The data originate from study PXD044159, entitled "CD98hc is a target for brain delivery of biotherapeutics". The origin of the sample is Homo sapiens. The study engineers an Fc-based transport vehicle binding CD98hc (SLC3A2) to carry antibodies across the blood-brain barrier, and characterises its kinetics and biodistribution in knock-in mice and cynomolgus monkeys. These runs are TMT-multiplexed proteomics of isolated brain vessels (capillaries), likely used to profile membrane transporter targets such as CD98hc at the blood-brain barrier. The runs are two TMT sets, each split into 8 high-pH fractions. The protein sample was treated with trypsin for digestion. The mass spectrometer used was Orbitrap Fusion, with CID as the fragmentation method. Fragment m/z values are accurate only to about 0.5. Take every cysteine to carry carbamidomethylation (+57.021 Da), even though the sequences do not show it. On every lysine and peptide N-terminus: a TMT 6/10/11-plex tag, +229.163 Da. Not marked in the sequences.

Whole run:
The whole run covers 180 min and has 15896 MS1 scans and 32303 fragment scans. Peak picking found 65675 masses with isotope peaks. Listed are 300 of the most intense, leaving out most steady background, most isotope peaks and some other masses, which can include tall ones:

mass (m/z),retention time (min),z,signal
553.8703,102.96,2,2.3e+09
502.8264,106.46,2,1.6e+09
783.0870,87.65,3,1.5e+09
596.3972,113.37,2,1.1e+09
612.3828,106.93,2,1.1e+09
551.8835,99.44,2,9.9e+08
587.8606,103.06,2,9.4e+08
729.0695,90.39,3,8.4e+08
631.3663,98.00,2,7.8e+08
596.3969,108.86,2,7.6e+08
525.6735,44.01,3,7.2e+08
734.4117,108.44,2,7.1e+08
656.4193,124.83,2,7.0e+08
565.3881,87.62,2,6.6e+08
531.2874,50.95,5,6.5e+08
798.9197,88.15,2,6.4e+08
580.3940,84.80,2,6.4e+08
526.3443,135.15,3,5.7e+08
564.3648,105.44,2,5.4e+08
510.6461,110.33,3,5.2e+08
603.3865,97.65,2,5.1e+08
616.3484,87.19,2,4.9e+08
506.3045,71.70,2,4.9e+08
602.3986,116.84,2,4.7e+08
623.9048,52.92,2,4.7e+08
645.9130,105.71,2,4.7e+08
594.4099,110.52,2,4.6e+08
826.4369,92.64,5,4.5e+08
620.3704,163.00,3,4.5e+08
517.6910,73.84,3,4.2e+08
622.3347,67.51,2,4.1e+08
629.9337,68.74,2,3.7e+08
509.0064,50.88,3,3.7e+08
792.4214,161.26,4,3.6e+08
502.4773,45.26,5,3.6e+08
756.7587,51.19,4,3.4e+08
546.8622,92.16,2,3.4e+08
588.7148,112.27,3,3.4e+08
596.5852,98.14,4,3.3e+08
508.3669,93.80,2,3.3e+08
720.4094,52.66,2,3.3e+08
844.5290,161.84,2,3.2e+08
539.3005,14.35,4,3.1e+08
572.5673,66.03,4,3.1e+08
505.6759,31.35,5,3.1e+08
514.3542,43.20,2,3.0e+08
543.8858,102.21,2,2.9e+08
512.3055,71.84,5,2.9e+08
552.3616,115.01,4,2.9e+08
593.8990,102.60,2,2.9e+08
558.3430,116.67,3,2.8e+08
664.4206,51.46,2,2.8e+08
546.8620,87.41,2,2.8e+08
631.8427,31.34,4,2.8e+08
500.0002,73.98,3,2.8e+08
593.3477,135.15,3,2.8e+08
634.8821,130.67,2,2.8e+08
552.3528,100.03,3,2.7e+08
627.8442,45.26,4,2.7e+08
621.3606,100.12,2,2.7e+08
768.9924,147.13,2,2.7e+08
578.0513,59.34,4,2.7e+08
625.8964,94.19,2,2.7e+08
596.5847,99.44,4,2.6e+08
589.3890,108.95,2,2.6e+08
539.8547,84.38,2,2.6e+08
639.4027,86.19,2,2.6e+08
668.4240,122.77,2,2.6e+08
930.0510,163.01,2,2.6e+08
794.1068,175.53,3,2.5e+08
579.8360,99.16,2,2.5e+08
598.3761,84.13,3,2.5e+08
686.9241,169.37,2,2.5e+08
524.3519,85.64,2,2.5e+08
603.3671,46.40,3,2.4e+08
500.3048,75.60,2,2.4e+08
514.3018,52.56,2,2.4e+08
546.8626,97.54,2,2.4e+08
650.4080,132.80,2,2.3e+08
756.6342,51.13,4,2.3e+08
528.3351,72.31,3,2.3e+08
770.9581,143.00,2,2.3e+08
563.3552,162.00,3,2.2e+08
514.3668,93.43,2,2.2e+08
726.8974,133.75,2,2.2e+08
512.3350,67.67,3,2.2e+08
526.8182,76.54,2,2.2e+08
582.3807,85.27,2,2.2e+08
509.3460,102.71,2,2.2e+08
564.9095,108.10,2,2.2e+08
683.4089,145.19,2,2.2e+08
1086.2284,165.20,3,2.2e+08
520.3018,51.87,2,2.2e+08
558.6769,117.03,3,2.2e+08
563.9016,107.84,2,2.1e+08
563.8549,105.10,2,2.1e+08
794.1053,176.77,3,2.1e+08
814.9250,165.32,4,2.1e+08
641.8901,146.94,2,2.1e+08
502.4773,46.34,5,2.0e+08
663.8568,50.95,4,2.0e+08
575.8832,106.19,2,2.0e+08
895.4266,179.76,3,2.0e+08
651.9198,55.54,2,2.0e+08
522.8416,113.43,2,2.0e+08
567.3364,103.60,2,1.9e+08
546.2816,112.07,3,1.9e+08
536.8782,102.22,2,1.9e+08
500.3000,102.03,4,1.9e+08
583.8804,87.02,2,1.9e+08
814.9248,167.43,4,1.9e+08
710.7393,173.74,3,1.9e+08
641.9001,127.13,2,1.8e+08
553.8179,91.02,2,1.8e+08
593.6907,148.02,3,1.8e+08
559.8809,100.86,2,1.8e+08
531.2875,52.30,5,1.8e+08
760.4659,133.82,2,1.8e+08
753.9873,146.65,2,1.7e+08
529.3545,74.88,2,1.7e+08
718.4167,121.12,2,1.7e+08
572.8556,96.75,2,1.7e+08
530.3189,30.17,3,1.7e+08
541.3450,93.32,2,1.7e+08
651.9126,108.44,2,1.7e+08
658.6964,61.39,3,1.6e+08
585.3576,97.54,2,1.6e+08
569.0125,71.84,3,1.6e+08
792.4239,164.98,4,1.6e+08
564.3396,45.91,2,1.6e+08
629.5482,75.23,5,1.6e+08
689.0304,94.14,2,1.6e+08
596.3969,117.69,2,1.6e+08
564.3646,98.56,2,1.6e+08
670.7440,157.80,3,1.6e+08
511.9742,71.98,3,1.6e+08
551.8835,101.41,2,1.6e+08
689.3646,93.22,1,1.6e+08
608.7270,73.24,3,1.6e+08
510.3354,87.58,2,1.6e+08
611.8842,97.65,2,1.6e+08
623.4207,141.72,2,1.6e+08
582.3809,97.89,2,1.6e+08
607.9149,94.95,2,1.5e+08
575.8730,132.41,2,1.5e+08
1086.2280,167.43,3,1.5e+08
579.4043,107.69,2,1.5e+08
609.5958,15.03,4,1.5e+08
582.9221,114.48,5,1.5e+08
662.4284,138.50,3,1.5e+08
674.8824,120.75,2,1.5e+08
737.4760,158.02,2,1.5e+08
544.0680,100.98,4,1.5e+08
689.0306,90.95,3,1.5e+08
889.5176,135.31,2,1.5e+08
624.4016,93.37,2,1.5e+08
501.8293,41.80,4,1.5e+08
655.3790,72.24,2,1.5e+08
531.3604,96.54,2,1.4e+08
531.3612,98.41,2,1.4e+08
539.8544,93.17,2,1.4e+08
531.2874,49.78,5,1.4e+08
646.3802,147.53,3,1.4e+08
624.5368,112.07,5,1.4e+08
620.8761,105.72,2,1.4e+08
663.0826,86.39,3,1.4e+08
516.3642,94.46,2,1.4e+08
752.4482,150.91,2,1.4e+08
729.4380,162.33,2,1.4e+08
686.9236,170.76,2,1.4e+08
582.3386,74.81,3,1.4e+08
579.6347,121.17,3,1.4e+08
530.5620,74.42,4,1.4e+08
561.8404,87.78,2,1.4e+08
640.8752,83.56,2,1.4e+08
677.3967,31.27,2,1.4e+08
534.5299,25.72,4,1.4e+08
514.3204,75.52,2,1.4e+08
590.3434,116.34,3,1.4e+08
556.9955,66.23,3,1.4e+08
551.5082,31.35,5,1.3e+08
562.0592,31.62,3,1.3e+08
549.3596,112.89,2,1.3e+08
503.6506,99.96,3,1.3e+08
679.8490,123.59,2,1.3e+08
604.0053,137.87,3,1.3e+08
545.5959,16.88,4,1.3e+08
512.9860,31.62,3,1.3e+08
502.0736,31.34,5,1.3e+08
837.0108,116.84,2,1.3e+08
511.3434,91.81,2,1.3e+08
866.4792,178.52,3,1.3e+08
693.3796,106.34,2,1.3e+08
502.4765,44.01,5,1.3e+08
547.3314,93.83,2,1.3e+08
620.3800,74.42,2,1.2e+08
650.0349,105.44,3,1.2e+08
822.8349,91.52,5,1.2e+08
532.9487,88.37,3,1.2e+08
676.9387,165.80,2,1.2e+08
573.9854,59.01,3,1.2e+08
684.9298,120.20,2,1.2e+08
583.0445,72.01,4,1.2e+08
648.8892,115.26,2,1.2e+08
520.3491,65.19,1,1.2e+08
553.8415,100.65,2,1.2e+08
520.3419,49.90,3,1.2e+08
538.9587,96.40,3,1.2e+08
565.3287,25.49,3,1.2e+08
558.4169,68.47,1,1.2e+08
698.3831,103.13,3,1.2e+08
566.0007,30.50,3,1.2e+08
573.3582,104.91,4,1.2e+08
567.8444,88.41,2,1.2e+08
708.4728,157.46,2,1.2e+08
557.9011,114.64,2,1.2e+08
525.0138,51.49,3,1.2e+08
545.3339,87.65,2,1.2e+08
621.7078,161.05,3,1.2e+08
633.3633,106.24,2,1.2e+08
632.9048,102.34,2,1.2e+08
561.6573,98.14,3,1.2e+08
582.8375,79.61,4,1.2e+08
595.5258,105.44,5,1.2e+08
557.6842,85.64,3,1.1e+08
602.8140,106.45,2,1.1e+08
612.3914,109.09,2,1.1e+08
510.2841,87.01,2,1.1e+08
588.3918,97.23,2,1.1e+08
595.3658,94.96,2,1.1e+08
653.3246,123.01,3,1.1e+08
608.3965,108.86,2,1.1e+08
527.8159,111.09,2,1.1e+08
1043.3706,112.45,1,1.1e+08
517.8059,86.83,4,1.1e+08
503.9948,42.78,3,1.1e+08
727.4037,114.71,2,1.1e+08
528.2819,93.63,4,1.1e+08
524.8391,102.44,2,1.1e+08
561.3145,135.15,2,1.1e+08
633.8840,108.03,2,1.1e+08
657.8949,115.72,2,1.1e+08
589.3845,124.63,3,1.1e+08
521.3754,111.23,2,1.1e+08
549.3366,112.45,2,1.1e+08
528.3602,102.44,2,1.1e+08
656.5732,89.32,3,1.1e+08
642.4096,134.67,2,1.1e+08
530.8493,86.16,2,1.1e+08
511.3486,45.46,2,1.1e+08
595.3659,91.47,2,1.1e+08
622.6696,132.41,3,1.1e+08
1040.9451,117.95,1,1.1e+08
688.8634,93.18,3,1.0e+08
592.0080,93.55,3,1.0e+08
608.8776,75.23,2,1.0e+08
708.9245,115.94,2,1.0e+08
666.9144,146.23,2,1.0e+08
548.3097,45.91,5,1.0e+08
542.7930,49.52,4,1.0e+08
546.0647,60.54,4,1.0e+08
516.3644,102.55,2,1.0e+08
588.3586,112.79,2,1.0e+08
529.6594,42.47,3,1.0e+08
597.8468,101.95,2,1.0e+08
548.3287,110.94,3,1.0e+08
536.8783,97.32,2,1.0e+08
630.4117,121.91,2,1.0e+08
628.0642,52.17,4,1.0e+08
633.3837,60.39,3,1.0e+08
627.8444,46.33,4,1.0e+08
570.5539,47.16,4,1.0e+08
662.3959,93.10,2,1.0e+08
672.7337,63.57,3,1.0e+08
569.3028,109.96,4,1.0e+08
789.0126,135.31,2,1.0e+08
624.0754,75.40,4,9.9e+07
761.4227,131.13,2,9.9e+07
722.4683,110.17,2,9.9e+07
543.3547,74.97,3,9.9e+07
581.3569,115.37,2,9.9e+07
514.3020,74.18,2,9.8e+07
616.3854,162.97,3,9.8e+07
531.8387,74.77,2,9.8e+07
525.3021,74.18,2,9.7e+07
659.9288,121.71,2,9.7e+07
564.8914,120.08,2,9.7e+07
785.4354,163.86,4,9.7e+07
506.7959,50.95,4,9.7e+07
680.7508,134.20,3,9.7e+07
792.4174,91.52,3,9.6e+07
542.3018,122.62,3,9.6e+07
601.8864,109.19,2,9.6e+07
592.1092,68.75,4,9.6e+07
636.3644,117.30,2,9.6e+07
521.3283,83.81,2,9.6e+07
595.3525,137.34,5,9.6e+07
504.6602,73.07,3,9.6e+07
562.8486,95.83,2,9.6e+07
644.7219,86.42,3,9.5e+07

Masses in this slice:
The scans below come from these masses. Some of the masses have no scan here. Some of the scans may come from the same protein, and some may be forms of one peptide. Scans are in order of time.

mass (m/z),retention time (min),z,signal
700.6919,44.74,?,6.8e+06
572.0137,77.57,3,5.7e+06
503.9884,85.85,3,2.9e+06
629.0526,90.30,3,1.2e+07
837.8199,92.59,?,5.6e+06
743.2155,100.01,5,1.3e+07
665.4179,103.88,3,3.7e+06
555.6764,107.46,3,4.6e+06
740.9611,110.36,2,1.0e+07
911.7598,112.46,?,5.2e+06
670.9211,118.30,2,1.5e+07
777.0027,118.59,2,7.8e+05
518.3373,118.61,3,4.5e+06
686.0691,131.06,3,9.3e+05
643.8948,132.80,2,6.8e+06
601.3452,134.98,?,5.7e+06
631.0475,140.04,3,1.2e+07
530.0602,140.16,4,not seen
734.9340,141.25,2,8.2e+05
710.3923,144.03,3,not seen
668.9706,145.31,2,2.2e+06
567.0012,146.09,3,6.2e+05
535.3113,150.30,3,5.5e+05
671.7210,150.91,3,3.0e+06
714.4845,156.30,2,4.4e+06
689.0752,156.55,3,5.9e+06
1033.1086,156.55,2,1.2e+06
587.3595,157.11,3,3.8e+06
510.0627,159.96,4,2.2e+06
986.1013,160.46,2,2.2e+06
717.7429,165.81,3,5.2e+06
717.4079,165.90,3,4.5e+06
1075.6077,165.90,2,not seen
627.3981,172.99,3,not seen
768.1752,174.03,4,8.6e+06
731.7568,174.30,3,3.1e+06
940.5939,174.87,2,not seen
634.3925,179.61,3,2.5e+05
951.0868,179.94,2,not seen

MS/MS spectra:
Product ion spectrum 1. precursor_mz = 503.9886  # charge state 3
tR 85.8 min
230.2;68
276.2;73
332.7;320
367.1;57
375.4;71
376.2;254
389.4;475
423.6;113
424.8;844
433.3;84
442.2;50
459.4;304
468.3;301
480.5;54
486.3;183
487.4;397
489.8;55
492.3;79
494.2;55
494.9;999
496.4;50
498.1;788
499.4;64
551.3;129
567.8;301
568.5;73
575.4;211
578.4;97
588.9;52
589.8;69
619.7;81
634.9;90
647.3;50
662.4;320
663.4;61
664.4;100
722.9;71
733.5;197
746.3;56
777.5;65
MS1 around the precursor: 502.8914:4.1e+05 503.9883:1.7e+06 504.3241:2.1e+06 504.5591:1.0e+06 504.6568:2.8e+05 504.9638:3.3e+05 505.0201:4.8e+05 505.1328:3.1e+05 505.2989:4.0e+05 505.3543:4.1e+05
Assignment: LAHLLASAQK
Confidence: 99%
Next best: none
Protein: Golgin subfamily A member 2 (GOLGA2, Q08379)
Peak annotations: 494.9 [b8-18^2+], 424.8 [b6^2+], 498.1 [parent-18^3+], 389.4 [b5^2+], 662.4 [y4], 332.7 [b4^2+], 459.4 [b7-18^2+], 468.3 [b7^2+], 567.8 [b9^2+], 376.2 [y1], 575.4 [y3], 733.5 [y5], 486.3 [y2-18], 551.3 [b3], 423.6 [y6^2+], 664.4 [b4], 276.2 [b3^2+], 777.5 [b5], 663.4 [y4 M+1]

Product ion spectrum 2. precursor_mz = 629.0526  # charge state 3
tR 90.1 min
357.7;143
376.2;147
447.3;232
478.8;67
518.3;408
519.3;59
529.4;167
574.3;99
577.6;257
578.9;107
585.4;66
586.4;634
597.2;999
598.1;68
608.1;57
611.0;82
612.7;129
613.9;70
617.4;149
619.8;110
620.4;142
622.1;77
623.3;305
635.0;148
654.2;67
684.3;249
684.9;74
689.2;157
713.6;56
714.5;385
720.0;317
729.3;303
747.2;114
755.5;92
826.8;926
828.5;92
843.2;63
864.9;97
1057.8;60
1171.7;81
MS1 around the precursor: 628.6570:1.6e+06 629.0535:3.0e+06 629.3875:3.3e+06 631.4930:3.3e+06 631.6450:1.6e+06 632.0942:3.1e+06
Assignment: RNVMILTNPVAAK
Confidence: 99%
Next best: none
Protein: Testin (TES, Q9UGI8)
Peak annotations: 586.4 [b8^2+], 518.3 [y3], 714.5 [y5], 720.0 [b11^2+], 623.3 [parent-18^3+], 684.3 [b10^2+], 447.3 [y2], 529.4 [b7^2+], 617.4 [y4], 635.0 [b9^2+ or y10-18^2+], 376.2 [y1], 357.7 [y5^2+], 755.5 [b12^2+], 828.5 [y6], 1171.7 [b8], 478.8 [b6^2+], 1057.8 [b7], 519.3 [y3 M+1]

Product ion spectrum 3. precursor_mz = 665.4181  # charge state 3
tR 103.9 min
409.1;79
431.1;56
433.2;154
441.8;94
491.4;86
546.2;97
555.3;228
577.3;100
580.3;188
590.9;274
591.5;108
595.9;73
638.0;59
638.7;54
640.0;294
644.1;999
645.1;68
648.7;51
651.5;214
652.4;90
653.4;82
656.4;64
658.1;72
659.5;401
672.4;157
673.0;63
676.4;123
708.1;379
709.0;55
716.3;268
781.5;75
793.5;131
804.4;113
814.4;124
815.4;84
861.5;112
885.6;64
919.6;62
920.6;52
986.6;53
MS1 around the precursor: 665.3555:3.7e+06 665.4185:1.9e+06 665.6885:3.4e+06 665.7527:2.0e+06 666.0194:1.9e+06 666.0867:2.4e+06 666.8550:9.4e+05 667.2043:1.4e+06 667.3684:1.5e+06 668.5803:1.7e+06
Assignment: KVPVVQAYAFGK
Confidence: 99%
Next best: none
Protein: 5'-nucleotidase (NT5E, P21589)
Peak annotations: 659.5 [parent-18^3+], 708.1 [b9^2+], 590.9 [b7^2+], 555.3 [b6^2+], 651.5 [y4], 580.3 [y3], 672.4 [b8^2+], 433.2 [y2], 814.4 [y5], 441.8 [b4^2+], 652.4 [y4 M+1], 491.4 [b5^2+], 815.4 [y5 M+1], 781.5 [b10^2+], 885.6 [y6]

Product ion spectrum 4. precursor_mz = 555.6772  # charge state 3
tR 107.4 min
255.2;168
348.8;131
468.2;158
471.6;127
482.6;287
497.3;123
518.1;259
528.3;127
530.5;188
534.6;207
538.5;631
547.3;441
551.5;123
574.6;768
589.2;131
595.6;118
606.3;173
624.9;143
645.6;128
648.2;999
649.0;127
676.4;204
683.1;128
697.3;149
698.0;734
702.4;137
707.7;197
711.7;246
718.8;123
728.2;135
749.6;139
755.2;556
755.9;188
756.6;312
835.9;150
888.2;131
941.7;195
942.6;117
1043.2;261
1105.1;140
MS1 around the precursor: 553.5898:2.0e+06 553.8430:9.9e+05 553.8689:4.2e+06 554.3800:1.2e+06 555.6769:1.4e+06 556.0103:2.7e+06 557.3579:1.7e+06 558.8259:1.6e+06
Assignment: AGRPLPAALAFVPR
Confidence: 99%
Next best: none
Protein: E3 ubiquitin-protein ligase HECTD3 (HECTD3, Q5T447)
Peak annotations: 648.2 [b11^2+], 574.6 [b10^2+], 538.5 [b9^2+], 482.6 [b8^2+], 518.1 [y4], 941.7 [y9], 255.2 [y2-17], 697.3 [b12^2+], 702.4 [y6], 589.2 [y5], 683.1 [y13^2+], 471.6 [y9^2+], 528.3 [y10^2+], 497.3 [b3-17], 942.6 [y9 M+1]

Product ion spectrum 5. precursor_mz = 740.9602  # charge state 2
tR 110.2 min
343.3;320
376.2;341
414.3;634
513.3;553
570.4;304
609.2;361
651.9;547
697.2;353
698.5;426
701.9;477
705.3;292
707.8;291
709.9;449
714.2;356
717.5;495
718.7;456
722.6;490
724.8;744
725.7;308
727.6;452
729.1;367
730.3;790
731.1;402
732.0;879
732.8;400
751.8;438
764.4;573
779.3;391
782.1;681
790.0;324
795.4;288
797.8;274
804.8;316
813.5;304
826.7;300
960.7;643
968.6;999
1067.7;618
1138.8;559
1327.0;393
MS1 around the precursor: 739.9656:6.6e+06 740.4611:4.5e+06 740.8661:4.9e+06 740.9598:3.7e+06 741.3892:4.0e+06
Assignment: LAVGFSTTVK
Confidence: 99%
Next best: none
Protein: Neurexin-3 (NRXN3, Q9Y4C0)
Peak annotations: 968.6 [y7], 732.0 [parent-18^2+], 414.3 [b2], 1067.7 [y8], 764.4 [y5], 1138.8 [y9], 513.3 [b3], 717.5 [b5], 376.2 [y1], 343.3 [b1], 570.4 [b4]

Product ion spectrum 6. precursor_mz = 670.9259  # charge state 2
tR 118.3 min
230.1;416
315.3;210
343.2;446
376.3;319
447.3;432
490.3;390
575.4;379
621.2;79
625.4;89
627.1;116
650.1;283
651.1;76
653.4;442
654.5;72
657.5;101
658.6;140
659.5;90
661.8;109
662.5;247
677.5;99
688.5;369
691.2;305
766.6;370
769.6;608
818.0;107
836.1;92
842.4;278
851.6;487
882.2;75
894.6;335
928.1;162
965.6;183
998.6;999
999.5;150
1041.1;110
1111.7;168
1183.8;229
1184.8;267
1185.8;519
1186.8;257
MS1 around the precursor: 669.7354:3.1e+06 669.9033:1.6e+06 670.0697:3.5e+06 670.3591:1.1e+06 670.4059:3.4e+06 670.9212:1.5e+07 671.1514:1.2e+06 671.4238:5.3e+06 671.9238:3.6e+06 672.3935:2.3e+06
Assignment: IFYLQAK
Confidence: 90%
Next best: none
Protein: Urea transporter 1 (SLC14A1, Q13336)
Peak annotations: 998.6 [y6], 851.6 [y5], 343.2 [b1], 653.4 [b3], 447.3 [y2], 490.3 [b2], 575.4 [y3], 766.6 [b4], 688.5 [y4], 894.6 [b5], 376.3 [y1], 315.3 [a1], 965.6 [b6], 999.5 [y6 M+1], 661.8 [parent-18^2+], 625.4 [a3], 654.5 [b3 M+1]

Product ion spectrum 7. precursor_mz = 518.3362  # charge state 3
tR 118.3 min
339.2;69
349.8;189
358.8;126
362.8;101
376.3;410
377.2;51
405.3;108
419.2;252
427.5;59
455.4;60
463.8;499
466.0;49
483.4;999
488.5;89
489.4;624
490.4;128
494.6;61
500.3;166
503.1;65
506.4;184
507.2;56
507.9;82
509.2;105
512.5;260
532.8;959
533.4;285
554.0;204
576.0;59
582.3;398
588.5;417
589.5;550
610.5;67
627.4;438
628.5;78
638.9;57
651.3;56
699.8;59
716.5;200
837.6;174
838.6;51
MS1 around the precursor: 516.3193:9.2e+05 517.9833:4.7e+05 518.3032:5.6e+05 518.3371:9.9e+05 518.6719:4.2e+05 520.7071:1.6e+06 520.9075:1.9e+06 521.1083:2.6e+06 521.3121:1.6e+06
Assignment: HLFPIQVIK
Confidence: 99%
Next best: none
Protein: WD repeat-containing protein 7 (WDR7, Q9Y4E6)
Peak annotations: 483.4 [b6^2+], 532.8 [b7^2+], 489.4 [y2], 589.5 [b8^2+], 463.8 [y6^2+], 627.4 [b3], 588.5 [y3], 376.3 [y1], 512.5 [parent-18^3+], 419.2 [b5^2+], 716.5 [y4], 837.6 [b5], 490.4 [y2 M+1], 358.8 [y4^2+], 362.8 [b4^2+], 628.5 [b3 M+1], 339.2 [a1], 838.6 [b5 M+1], 377.2 [y1 M+1]

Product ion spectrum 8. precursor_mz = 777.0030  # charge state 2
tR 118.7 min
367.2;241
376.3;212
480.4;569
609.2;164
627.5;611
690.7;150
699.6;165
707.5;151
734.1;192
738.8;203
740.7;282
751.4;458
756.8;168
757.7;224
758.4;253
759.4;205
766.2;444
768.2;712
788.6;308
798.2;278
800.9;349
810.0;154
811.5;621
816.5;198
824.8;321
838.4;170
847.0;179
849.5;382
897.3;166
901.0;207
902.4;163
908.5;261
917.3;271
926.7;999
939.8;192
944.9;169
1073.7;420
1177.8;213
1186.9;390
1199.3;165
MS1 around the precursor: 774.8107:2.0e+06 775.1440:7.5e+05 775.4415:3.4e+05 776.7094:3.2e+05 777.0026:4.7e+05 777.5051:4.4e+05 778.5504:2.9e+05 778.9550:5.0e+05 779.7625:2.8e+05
Assignment: HLFPIQVIK
Confidence: 95%
Next best: none
Protein: WD repeat-containing protein 7 (WDR7, Q9Y4E6)
Peak annotations: 926.7 [y6], 768.2 [parent-18^2+], 627.5 [b3], 480.4 [b2], 1073.7 [y7], 1186.9 [y8], 367.2 [b1], 1177.8 [b8], 376.3 [y1], 699.6 [y4-17]

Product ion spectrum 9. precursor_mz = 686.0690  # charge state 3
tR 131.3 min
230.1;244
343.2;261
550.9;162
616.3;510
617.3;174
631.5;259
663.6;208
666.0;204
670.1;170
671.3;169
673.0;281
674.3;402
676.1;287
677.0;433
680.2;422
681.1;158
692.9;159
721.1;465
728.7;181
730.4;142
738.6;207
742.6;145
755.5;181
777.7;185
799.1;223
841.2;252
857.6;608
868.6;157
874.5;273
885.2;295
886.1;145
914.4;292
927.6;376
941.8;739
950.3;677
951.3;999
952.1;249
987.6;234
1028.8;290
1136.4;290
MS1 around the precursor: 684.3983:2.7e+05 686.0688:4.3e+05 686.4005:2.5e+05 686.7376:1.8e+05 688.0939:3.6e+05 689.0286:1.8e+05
Assignment: LCQVSGLLALRPGSSLR
Confidence: 99%
Next best: none
Protein: Tumor necrosis factor ligand superfamily member 12 (TNFSF12, O43508)
Peak annotations: 941.8 [b16^2+], 857.6 [y16^2+], 616.3 [y6], 721.1 [b11^2+], 680.2 [parent-18^3+], 885.2 [b15^2+], 874.5 [b6], 343.2 [b1], 631.5 [b3], 987.6 [b7], 777.7 [y15^2+], 617.3 [y6 M+1], 550.9 [b8^2+], 730.4 [b4]

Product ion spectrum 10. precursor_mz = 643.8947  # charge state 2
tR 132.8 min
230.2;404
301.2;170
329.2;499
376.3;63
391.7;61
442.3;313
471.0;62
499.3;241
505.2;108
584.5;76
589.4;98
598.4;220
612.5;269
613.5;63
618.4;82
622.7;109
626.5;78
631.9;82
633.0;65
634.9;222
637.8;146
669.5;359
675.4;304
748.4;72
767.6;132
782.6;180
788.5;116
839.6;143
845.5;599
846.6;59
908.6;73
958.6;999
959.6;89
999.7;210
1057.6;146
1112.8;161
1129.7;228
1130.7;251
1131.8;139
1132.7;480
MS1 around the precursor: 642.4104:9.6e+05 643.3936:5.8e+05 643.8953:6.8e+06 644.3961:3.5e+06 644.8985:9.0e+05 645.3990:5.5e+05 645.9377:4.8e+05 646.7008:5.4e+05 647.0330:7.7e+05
Assignment: VLGLGLGCLR
Confidence: 99%
Next best: none
Protein: Tudor-interacting repair regulator protein (NUDT16L1, Q9BRJ7)
Peak annotations: 958.6 [y9], 845.5 [y8], 329.2 [b1], 669.5 [b5], 442.3 [b2], 675.4 [y6], 612.5 [b4], 499.3 [b3], 634.9 [parent-18^2+], 999.7 [b8], 782.6 [b6], 301.2 [a1], 1112.8 [b9], 839.6 [b7], 788.5 [y7], 505.2 [y4], 959.6 [y9 M+1], 618.4 [y5], 584.5 [a4], 613.5 [b4 M+1], 846.6 [y8 M+1]

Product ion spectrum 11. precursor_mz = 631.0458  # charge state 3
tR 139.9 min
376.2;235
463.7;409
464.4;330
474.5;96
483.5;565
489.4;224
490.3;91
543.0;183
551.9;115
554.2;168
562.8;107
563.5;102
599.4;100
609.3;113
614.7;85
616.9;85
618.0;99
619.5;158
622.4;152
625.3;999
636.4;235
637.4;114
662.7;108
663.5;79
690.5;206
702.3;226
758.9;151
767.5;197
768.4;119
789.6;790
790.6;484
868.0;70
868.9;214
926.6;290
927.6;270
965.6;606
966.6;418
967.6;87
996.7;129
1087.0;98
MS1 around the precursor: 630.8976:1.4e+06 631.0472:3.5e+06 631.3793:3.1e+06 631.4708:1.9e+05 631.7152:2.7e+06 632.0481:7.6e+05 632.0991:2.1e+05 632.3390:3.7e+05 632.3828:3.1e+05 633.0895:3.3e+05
Assignment: ALYIVHPTMFIK
Confidence: 99%
Next best: none
Protein: Rho GTPase-activating protein 1 (ARHGAP1, Q07960)
Peak annotations: 625.3 [parent-18^3+], 789.6 [b5], 965.6 [y6], 483.5 [y6^2+], 790.6 [b5 M+1], 966.6 [y6 M+1], 463.7 [b6^2+], 926.6 [b6], 376.2 [y1], 636.4 [y3], 702.3 [b10^2+], 489.4 [y2], 690.5 [b4], 767.5 [y4], 543.0 [y7-18^2+], 619.5 [b9-18^2+ or y3-17], 768.4 [y4 M+1], 551.9 [y7^2+], 637.4 [y3 M+1], 562.8 [b8^2+], 474.5 [y6-18^2+], 490.3 [y2 M+1]

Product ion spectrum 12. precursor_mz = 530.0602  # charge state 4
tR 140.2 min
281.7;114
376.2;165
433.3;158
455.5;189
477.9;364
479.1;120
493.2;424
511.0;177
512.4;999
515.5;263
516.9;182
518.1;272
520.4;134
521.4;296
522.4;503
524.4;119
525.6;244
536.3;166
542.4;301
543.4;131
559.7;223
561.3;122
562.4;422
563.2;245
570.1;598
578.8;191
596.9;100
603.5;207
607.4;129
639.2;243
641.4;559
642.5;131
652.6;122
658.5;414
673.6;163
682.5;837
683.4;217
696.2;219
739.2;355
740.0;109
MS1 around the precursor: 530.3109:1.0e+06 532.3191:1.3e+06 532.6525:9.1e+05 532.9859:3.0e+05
Assignment: LAAGVLSAFHHTLQLGPR
Confidence: 95%
Next best: none
Protein: Interleukin-17D (IL17D, Q8TAD2)
Peak annotations: 682.5 [y12^2+], 570.1 [y5], 641.4 [b5], 493.2 [y13^3+], 658.5 [b11-18^2+], 739.2 [y13^2+], 542.4 [b4], 639.2 [y11^2+], 603.5 [y10^2+], 455.5 [y12^3+], 642.5 [b5 M+1], 543.4 [b4 M+1]

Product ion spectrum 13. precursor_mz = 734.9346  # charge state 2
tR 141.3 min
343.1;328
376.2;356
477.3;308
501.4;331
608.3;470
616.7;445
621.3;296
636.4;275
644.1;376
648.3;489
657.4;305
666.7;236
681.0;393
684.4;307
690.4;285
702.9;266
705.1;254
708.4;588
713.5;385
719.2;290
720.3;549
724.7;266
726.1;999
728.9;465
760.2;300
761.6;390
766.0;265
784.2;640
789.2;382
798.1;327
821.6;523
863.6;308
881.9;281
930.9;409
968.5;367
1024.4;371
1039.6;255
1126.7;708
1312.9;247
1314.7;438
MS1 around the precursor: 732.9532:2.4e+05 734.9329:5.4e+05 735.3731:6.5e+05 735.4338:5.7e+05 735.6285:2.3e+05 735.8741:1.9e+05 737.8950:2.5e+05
Assignment: LSAFLSNMK
Confidence: 99%
Next best: none
Protein: Fatty-acid amide hydrolase 1 (FAAH, O00519)
Peak annotations: 726.1 [parent-18^2+], 1126.7 [y8], 708.4 [y4], 821.6 [y5], 648.3 [b4], 761.6 [b5], 968.5 [y6], 376.2 [y1], 501.4 [b3], 343.1 [b1], 621.3 [y3], 690.4 [y4-18], 1039.6 [y7]

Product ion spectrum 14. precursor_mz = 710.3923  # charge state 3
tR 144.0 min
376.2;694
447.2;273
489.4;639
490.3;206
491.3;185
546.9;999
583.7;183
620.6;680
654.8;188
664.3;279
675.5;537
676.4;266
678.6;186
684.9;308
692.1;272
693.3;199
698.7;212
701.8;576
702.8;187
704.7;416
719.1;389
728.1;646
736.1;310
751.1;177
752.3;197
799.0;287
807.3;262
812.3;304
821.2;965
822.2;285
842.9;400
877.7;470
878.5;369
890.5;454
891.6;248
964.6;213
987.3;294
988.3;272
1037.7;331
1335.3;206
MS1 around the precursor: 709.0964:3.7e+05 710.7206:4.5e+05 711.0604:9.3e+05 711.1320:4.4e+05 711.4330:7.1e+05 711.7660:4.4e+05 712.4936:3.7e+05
Assignment: TTFTFHQFSQWLK
Confidence: 98%
Next best: none
Protein: Lipase maturation factor 2 (LMF2, Q9BU23)
Peak annotations: 546.9 [b7^2+], 821.2 [b11^2+], 376.2 [y1], 620.6 [b8^2+], 728.1 [b10^2+], 489.4 [y2], 675.5 [y3], 877.7 [b12^2+], 890.5 [y5], 704.7 [parent-18^3+], 1037.7 [y6], 664.3 [b9^2+], 676.4 [y3 M+1], 891.6 [y5 M+1], 964.6 [b6], 490.3 [y2 M+1], 654.8 [b9-18^2+], 583.7 [y7^2+]

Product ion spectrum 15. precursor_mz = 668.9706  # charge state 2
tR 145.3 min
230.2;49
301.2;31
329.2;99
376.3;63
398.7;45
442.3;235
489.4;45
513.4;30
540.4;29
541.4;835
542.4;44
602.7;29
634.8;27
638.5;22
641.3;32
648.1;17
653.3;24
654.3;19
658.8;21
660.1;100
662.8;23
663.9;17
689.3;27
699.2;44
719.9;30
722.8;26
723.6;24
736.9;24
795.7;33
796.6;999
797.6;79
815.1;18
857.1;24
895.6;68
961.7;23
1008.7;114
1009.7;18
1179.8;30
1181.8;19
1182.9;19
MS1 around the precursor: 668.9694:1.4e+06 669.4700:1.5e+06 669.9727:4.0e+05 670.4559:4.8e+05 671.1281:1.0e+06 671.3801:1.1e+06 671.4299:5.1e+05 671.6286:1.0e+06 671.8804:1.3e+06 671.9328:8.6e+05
Assignment: VLVPPIIK
Confidence: 99%
Next best: none
Protein: Hemicentin-1 (HMCN1, Q96RW7)
Peak annotations: 796.6 [y5], 541.4 [b3], 442.3 [b2], 1008.7 [y7], 660.1 [parent-18^2+], 329.2 [b1], 797.6 [y5 M+1], 895.6 [y6], 376.3 [y1], 398.7 [y5^2+], 489.4 [y2], 542.4 [b3 M+1], 301.2 [a1], 513.4 [a3], 961.7 [b7], 638.5 [b4], 1009.7 [y7 M+1]

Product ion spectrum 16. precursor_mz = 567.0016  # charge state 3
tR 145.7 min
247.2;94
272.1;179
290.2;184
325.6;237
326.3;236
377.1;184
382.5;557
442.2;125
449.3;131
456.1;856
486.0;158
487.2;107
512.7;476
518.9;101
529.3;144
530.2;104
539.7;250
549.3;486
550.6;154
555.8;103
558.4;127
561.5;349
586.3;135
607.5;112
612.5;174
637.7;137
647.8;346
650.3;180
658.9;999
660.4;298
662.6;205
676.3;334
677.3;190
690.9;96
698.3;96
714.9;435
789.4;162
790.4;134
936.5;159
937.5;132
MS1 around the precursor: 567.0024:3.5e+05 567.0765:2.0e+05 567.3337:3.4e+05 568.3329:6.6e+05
Assignment: VLHALFLFQEPR
Confidence: 99%
Next best: none
Protein: Protein TASOR (TASOR, Q9UK61)
Peak annotations: 456.1 [b6^2+], 382.5 [b5^2+], 512.7 [b7^2+], 676.3 [y5], 325.6 [b4^2+], 677.3 [y5 M+1], 290.2 [b3^2+], 650.3 [b4 or b9^2+], 272.1 [y2], 789.4 [y6], 936.5 [y7], 529.3 [y4], 586.3 [b8^2+], 442.2 [b2]

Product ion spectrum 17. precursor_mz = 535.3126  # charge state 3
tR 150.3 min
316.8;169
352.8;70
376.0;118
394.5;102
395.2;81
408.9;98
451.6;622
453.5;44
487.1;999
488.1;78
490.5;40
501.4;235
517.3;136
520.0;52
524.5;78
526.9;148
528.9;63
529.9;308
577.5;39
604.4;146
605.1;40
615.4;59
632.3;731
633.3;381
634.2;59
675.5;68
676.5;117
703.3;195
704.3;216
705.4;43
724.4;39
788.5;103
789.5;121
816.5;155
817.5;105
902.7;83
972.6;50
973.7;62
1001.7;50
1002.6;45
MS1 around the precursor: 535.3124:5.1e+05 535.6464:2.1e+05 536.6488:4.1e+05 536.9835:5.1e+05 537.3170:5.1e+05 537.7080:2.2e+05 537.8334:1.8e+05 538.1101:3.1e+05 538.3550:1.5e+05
Assignment: FVQALLAPCSLR
Confidence: 90%
Next best: none
Protein: Lipase maturation factor 2 (LMF2, Q9BU23)
Peak annotations: 487.1 [b7^2+], 632.3 [y5], 451.6 [b6^2+], 633.3 [y5 M+1], 703.3 [y6], 316.8 [y5^2+], 816.5 [y7], 604.4 [b3], 517.3 [y4-18], 817.5 [y7 M+1], 788.5 [b5], 408.9 [y7^2+], 972.6 [b7]

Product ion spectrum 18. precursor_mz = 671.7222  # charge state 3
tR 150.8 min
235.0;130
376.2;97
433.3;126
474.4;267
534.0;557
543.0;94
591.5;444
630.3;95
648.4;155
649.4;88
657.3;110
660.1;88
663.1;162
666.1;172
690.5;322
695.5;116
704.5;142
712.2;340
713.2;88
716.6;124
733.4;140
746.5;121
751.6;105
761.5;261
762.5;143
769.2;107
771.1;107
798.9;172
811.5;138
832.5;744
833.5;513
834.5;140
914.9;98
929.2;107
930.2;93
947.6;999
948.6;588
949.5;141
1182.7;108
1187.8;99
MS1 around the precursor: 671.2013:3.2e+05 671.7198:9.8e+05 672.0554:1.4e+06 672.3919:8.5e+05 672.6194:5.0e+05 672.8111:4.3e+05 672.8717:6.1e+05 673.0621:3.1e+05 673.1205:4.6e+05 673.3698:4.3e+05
Assignment: FGLTLAPHPFNITISR
Confidence: 90%
Next best: none
Protein: Cytochrome P450 2U1 (CYP2U1, Q7Z449)
Peak annotations: 947.6 [y8], 832.5 [b6], 948.6 [y8 M+1], 534.0 [b8^2+], 833.5 [b6 M+1], 591.5 [y10^2+], 474.4 [y8^2+], 761.5 [b5], 666.1 [parent-18^3+], 648.4 [b4], 762.5 [b5 M+1], 630.3 [b4-18], 543.0 [y9^2+]

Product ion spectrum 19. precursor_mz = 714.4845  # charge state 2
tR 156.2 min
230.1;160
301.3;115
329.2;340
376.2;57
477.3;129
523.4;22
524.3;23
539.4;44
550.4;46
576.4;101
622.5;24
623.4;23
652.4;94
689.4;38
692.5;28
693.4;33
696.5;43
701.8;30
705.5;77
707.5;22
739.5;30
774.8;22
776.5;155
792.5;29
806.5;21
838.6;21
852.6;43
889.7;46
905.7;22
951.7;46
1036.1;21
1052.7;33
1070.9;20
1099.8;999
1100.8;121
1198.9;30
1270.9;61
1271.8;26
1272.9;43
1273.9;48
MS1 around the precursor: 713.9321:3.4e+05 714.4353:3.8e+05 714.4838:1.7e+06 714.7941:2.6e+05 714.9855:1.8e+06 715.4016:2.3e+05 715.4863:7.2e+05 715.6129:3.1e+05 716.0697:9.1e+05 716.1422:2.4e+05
Assignment: VPLISIVTK
Confidence: 99%
Next best: none
Protein: Cytochrome P450 2U1 (CYP2U1, Q7Z449)
Peak annotations: 1099.8 [y8], 329.2 [b1], 776.5 [y5], 477.3 [y2], 1100.8 [y8 M+1], 301.3 [a1], 576.4 [y3], 652.4 [b4], 705.5 [parent-18^2+], 376.2 [y1], 889.7 [y6], 550.4 [y8^2+], 951.7 [b7], 539.4 [b3], 852.6 [b6], 689.4 [y4], 1052.7 [b8], 739.5 [b5]

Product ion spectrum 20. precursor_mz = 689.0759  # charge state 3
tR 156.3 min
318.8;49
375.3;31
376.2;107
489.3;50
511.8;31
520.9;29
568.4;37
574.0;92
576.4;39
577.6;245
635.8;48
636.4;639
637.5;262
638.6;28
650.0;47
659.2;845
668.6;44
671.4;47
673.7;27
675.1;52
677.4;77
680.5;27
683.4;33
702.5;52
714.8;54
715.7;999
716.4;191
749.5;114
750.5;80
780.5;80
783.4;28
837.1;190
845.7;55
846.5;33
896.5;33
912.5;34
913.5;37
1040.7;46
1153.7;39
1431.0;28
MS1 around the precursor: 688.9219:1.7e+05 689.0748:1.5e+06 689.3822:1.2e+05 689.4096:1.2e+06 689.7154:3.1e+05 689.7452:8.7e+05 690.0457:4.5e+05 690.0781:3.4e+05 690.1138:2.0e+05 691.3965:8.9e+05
Assignment: GPLASQISGLYLPYK
Confidence: 99%
Next best: none
Protein: 5'-nucleotidase (NT5E, P21589)
Peak annotations: 715.7 [b12^2+], 659.2 [b11^2+], 636.4 [y3], 637.5 [y3 M+1], 577.6 [b10^2+], 749.5 [y4 or y11^2+], 376.2 [y1], 845.7 [b14^2+], 318.8 [y3^2+], 650.0 [b11-18^2+], 1040.7 [b9], 576.4 [y8-18^2+], 1153.7 [b10], 568.4 [b4], 912.5 [y5], 683.4 [parent-18^3+], 896.5 [b7], 375.3 [y4^2+], 511.8 [b9-18^2+], 520.9 [b9^2+], 783.4 [b6]

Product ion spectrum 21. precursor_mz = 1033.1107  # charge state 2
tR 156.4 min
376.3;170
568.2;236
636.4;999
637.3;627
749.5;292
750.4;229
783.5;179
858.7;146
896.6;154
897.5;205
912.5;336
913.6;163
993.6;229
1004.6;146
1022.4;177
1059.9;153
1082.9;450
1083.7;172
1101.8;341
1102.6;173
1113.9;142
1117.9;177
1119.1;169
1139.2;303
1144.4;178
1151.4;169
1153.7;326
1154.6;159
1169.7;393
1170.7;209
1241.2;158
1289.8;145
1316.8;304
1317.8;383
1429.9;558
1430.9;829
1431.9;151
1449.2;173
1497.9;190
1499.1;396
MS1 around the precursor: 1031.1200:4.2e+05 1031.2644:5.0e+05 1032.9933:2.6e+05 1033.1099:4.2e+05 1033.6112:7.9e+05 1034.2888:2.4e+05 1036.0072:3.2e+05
The same neutral mass as scan 20, in a different charge state and at about the same time. Shared peaks include scan 20's b6, b7, b10, y1, y3 and y5.
Assignment: GPLASQISGLYLPYK
Confidence: 99%
Next best: none
Protein: 5'-nucleotidase (NT5E, P21589)
Peak annotations: 636.4 [y3], 1429.9 [b12], 1082.9 [y7], 1169.7 [y8], 912.5 [y5], 1153.7 [b10], 1316.8 [b11], 749.5 [y4], 1170.7 [y8 M+1], 1497.9 [y11], 783.5 [b6], 1083.7 [y7 M+1], 376.3 [y1], 913.6 [y5 M+1], 1154.6 [b10 M+1], 896.6 [b7]

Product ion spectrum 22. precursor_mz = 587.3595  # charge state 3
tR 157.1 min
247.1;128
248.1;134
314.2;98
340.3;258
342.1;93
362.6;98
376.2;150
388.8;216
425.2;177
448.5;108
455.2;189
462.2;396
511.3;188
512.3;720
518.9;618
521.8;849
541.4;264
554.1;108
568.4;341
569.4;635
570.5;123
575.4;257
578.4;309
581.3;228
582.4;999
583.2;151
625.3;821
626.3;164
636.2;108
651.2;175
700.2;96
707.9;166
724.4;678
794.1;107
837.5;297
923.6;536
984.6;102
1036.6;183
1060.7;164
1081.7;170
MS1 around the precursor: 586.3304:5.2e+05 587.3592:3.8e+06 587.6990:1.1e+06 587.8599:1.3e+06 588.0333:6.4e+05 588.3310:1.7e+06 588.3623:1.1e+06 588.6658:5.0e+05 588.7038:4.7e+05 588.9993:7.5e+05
Assignment: PALAPPFIVISHLR
Confidence: 90%
Next best: none
Protein: Transient receptor potential cation channel subfamily M member 4 (TRPM4, Q8TD43)
Peak annotations: 582.4 [b4], 625.3 [y5], 512.3 [y4], 724.4 [y6], 518.9 [b8^2+], 923.6 [b7], 462.2 [b7^2+], 568.4 [b9^2+], 837.5 [y7], 541.4 [y9^2+], 388.8 [b6^2+], 455.2 [y12^3+], 511.3 [b3], 1036.6 [b8], 425.2 [y3], 1081.7 [y9], 626.3 [y5 M+1], 583.2 [b4 M+1], 984.6 [y8], 362.6 [y6^2+]

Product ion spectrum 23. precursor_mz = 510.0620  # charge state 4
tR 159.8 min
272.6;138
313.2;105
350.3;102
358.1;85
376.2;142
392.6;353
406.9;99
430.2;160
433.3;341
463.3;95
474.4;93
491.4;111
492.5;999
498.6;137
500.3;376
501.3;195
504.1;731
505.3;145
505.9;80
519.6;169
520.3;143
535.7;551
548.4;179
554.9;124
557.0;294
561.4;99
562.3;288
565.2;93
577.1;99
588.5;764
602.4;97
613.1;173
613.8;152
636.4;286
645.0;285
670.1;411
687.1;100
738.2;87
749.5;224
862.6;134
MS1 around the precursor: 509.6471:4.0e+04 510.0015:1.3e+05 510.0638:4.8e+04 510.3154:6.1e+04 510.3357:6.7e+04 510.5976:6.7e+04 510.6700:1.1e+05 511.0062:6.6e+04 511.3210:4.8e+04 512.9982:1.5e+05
Assignment: ERLAILGIHNEVSK
Confidence: 75%
Next best: none
Protein: Alpha-actinin-1 (ACTN1, P12814), if the peptide is right
Peak annotations: 670.1 [y10^2+], 557.0 [y8^2+], 562.3 [y3], 613.8 [y9^2+], 376.2 [y1], 350.3 [b4^2+], 406.9 [b5^2+], 463.3 [y2]

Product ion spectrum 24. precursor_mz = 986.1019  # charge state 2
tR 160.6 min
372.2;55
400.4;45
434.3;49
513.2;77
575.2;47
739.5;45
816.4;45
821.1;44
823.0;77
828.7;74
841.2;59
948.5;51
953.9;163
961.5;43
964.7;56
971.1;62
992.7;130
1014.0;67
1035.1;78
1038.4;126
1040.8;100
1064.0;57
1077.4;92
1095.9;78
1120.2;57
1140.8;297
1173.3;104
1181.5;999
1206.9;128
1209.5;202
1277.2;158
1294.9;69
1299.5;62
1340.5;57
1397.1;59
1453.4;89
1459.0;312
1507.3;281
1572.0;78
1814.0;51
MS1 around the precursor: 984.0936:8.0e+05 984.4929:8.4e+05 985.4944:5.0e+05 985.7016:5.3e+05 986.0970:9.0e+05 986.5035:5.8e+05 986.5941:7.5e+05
Assignment: GLLPEHFLFLAQK
Confidence: 90%
Next best: none
Protein: Signal transducer and activator of transcription 6 (STAT6, P42226)
Peak annotations: 1459.0 [y10], 1572.0 [y11], 1095.9 [y7], 513.2 [b3], 1397.1 [b10], 948.5 [y6], 400.4 [b2], 739.5 [b5]

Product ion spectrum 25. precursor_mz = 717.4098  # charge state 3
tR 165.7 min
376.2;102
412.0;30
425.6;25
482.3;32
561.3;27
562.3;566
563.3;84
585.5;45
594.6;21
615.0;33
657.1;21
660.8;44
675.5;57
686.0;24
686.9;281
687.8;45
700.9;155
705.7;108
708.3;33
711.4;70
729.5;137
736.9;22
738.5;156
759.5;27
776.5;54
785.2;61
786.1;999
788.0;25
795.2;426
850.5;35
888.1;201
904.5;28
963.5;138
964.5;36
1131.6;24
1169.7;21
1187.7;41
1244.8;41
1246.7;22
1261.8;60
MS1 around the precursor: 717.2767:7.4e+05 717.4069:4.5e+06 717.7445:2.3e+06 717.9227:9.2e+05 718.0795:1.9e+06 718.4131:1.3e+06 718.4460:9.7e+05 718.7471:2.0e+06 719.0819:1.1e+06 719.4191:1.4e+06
Assignment: TCLM[Oxidation]VLPSVQTIWK
Confidence: 99%
Next best: none
Protein: Caveolin-2 (CAV2, P51636)
Peak annotations: 786.1 [b12-18^2+], 562.3 [y2], 795.2 [b12^2+], 888.1 [b13^2+], 738.5 [b11^2+], 963.5 [b6], 729.5 [b11-18^2+], 376.2 [y1], 563.3 [y2 M+1], 675.5 [y3], 776.5 [y4], 1187.7 [y8], 964.5 [b6 M+1], 850.5 [b5], 615.0 [b9-18^2+], 904.5 [y5], 759.5 [y4-17], 1246.7 [b9], 1169.7 [y8-18], 594.6 [y8^2+]

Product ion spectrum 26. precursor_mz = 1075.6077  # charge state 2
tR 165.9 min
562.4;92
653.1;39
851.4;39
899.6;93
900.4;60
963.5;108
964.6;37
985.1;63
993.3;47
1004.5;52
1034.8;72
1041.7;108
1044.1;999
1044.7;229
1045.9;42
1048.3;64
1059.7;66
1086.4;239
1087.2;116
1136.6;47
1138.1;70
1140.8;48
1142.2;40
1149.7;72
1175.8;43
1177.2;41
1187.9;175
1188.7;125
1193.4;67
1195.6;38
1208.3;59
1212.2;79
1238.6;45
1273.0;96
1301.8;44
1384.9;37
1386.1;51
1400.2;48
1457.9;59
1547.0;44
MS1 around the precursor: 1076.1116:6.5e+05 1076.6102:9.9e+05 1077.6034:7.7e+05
The same neutral mass as scan 25, in a different charge state and at about the same time. The peaks in common include scan 25's b6, y2 and y8.
Assignment: TCLM[Oxidation]VLPSVQTIWK
Confidence: 90%
Next best: none
Protein: Caveolin-2 (CAV2, P51636)
Peak annotations: 1187.9 [y8], 1188.7 [y8 M+1], 963.5 [b6], 562.4 [y2], 1457.9 [b11-18], 1547.0 [y11], 964.6 [b6 M+1]

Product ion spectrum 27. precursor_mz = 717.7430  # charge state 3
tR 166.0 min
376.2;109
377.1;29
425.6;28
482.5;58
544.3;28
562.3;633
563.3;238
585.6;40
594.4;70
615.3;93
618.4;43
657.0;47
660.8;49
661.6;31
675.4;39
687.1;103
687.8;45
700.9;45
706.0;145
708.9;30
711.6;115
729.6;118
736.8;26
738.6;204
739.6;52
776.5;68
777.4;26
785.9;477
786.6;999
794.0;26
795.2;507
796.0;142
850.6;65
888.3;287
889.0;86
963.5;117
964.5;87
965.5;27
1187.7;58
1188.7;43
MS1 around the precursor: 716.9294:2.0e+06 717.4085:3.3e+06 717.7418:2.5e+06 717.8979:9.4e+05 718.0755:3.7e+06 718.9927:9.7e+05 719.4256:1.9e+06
Assignment: TCLM[Oxidation]VLPSVQTIWK as its M+1 isotope
Confidence: 99%
Next best: none
Protein: Caveolin-2 (CAV2, P51636)
Peak annotations: 562.3 [y2], 795.2 [b12^2+], 785.9 [b12-18^2+], 888.3 [b13^2+], 563.3 [y2 M+1], 738.6 [b11^2+], 729.6 [b11-18^2+], 963.5 [b6], 711.6 [parent-18^3+], 376.2 [y1], 615.3 [b9-18^2+ or b9-17^2+], 964.5 [b6 M+1], 594.4 [y8^2+], 776.5 [y4], 850.6 [b5], 1187.7 [y8], 687.8 [b10^2+], 700.9 [y10^2+], 1188.7 [y8 M+1], 675.4 [y3], 377.1 [y1 M+1], 544.3 [y2-18], 777.4 [y4 M+1]

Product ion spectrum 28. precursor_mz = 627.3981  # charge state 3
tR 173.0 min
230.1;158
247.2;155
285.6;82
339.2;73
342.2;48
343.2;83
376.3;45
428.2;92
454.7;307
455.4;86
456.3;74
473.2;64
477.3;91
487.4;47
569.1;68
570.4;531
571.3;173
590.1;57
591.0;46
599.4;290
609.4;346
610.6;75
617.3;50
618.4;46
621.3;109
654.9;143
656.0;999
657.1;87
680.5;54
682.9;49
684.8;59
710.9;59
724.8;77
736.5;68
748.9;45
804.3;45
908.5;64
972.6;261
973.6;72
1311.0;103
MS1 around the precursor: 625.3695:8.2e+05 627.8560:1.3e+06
Assignment: LLFGIAQPQLPPK
Confidence: 99%
Next best: none
Protein: GPI-anchor transamidase component PIGS (PIGS, Q96S52)
Peak annotations: 656.0 [b10^2+], 570.4 [y3], 454.7 [y6^2+], 599.4 [b9^2+], 972.6 [b7], 571.3 [y3 M+1], 621.3 [parent-18^3+], 1311.0 [b10], 343.2 [b1], 285.6 [y3^2+], 973.6 [b7 M+1], 473.2 [y2], 908.5 [y6], 342.2 [y4^2+], 376.3 [y1]

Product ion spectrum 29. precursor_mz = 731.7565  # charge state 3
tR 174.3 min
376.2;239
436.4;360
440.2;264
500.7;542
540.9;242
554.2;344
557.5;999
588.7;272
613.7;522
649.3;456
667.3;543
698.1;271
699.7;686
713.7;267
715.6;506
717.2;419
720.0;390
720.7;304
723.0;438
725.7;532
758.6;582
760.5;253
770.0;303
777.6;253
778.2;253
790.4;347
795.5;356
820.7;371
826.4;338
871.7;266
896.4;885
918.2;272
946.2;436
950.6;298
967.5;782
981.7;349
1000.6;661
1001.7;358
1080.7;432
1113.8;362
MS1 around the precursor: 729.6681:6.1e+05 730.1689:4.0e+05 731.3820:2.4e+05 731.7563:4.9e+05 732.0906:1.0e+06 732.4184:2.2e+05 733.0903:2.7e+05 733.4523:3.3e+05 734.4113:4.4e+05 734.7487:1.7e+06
Assignment: ILSSGAIEILATQLNHAGR
Confidence: 99%
Next best: none
Protein: Hemicentin-1 (HMCN1, Q96RW7)
Peak annotations: 557.5 [b9^2+], 896.4 [y8], 967.5 [y9], 1000.6 [b8], 758.6 [b6], 667.3 [y6], 725.7 [parent-18^3+], 649.3 [b11^2+ or y6-18], 946.2 [b16^2+], 1080.7 [y10], 820.7 [b14^2+], 1113.8 [b9], 1001.7 [b8 M+1], 795.5 [y7], 981.7 [b17^2+], 554.2 [y5], 826.4 [y16^2+], 588.7 [y11-18^2+ or y11-17^2+], 871.7 [b7], 440.2 [y4], 777.6 [y7-18], 540.9 [y10^2+]

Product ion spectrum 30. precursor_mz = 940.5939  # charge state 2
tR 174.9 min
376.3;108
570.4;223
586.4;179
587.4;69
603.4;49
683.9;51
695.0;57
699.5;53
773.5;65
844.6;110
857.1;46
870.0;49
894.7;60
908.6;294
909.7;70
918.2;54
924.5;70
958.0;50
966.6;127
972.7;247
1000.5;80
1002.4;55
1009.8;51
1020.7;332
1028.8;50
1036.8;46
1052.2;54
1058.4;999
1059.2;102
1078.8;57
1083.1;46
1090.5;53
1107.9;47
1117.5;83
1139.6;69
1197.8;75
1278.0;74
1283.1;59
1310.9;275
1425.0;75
The same neutral mass as scan 28, in a different charge state, but 2 min later. Shared peaks include scan 28's b7, b10, y1, y3 and y6.
Assignment: LLFGIAQPQLPPK
Confidence: 99%
Next best: none
Protein: GPI-anchor transamidase component PIGS (PIGS, Q96S52)
Peak annotations: 908.6 [y6], 1310.9 [b10], 972.7 [b7], 570.4 [y3], 844.6 [b6], 376.3 [y1], 1197.8 [b9], 1425.0 [y11], 909.7 [y6 M+1], 773.5 [b5], 603.4 [b3], 1036.8 [y7]

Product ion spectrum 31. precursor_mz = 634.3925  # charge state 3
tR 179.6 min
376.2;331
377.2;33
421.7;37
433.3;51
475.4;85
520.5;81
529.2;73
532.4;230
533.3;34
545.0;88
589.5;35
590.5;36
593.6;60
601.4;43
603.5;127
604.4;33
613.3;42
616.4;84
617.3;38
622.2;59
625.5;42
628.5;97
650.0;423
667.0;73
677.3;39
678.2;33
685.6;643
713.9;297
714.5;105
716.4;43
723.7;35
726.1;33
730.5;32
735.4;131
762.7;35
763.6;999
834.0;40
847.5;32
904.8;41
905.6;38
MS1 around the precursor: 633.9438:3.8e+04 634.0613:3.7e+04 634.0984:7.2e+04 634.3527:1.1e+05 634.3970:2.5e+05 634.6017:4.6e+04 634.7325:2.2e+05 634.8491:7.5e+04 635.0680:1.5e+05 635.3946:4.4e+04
Assignment: LPFQAVTAQLAGVK
Confidence: 90%
Next best: none
Protein: Tudor domain-containing protein 7 (TDRD7, Q8NHU6)
Peak annotations: 763.6 [b13^2+], 685.6 [b11^2+], 650.0 [b10^2+], 376.2 [y1], 713.9 [b12^2+], 532.4 [y3], 603.5 [y4], 628.5 [parent-18^3+], 475.4 [y2], 520.5 [b8-18^2+], 716.4 [y5], 533.3 [y3 M+1], 604.4 [y4 M+1], 377.2 [y1 M+1]

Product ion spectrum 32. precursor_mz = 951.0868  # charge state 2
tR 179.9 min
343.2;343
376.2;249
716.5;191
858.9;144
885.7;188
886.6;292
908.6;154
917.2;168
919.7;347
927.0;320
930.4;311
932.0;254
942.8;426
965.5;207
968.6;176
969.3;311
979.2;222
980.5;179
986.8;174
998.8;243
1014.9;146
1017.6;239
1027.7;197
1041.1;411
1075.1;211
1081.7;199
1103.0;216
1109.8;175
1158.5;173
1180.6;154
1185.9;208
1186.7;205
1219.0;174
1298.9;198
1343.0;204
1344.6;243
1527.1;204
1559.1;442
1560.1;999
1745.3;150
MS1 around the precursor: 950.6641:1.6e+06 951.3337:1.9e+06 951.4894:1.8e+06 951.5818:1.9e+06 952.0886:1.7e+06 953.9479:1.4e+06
Assignment: LPFQAVTAQLAGVK
Confidence: 99%
Next best: none
Protein: Tudor domain-containing protein 7 (TDRD7, Q8NHU6)
Peak annotations: 1559.1 [y13], 343.2 [b1], 376.2 [y1], 998.8 [y8-18], 1185.9 [b9], 1298.9 [b10], 716.5 [y5], 885.7 [b6], 968.6 [b7-18], 986.8 [b7]

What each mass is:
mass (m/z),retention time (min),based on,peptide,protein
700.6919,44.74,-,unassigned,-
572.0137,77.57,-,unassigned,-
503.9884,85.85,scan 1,LAHLLASAQK,GOLGA2
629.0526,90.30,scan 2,RNVMILTNPVAAK,TES
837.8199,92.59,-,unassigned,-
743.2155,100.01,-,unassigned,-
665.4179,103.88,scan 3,KVPVVQAYAFGK,NT5E
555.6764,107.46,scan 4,AGRPLPAALAFVPR,HECTD3
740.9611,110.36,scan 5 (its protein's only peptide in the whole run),LAVGFSTTVK,NRXN3 (rests on one peptide)
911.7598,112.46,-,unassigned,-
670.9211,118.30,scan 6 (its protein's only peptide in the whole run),IFYLQAK,SLC14A1 (rests on one peptide)
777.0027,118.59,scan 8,HLFPIQVIK,WDR7
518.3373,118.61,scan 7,HLFPIQVIK,WDR7
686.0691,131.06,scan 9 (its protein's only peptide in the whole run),LCQVSGLLALRPGSSLR,TNFSF12 (rests on one peptide)
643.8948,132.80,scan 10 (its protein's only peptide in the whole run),VLGLGLGCLR,NUDT16L1 (rests on one peptide)
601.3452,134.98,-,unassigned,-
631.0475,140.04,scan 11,ALYIVHPTMFIK,ARHGAP1
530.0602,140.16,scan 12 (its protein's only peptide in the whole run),LAAGVLSAFHHTLQLGPR,IL17D (rests on one peptide)
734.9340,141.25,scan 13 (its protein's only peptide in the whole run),LSAFLSNMK,FAAH (rests on one peptide)
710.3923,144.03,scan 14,TTFTFHQFSQWLK,LMF2
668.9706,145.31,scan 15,VLVPPIIK,HMCN1
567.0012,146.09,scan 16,VLHALFLFQEPR,TASOR
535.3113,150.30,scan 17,FVQALLAPCSLR,LMF2
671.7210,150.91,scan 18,FGLTLAPHPFNITISR,CYP2U1
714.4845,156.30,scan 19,VPLISIVTK,CYP2U1
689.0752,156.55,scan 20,GPLASQISGLYLPYK,NT5E
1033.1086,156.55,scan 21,GPLASQISGLYLPYK,NT5E
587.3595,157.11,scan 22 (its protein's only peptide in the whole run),PALAPPFIVISHLR,TRPM4 (rests on one peptide)
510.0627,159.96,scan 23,ERLAILGIHNEVSK (uncertain),"ACTN1, if the peptide is right"
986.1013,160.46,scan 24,GLLPEHFLFLAQK,STAT6
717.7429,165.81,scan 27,TCLM[Oxidation]VLPSVQTIWK as its M+1 isotope,CAV2
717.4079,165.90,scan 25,TCLM[Oxidation]VLPSVQTIWK,CAV2
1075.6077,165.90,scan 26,TCLM[Oxidation]VLPSVQTIWK,CAV2
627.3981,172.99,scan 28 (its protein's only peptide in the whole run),LLFGIAQPQLPPK,PIGS (rests on one peptide)
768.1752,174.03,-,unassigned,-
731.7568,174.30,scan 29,ILSSGAIEILATQLNHAGR,HMCN1
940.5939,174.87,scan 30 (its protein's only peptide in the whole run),LLFGIAQPQLPPK,PIGS (rests on one peptide)
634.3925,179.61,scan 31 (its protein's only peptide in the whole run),LPFQAVTAQLAGVK,TDRD7 (rests on one peptide)
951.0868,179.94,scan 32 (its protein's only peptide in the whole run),LPFQAVTAQLAGVK,TDRD7 (rests on one peptide)

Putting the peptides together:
- Scans 3, 20 and 21: 2 peptides of 5'-nucleotidase (NT5E, P21589). These scans cover residues 148-162 and 274-285 of its 574 residues.
- Scans 14 and 17: 2 peptides of Lipase maturation factor 2 (LMF2, Q9BU23). These scans cover residues 350-362 and 651-662 of its 707 residues.
- Scans 15 and 29: 2 peptides of Hemicentin-1 (HMCN1, Q96RW7). These scans cover residues 2865-2872 and 3946-3964 of its 5635 residues.
- Scans 18 and 19: 2 peptides of Cytochrome P450 2U1 (CYP2U1, Q7Z449). These scans cover residues 153-161 and 528-543 of its 544 residues.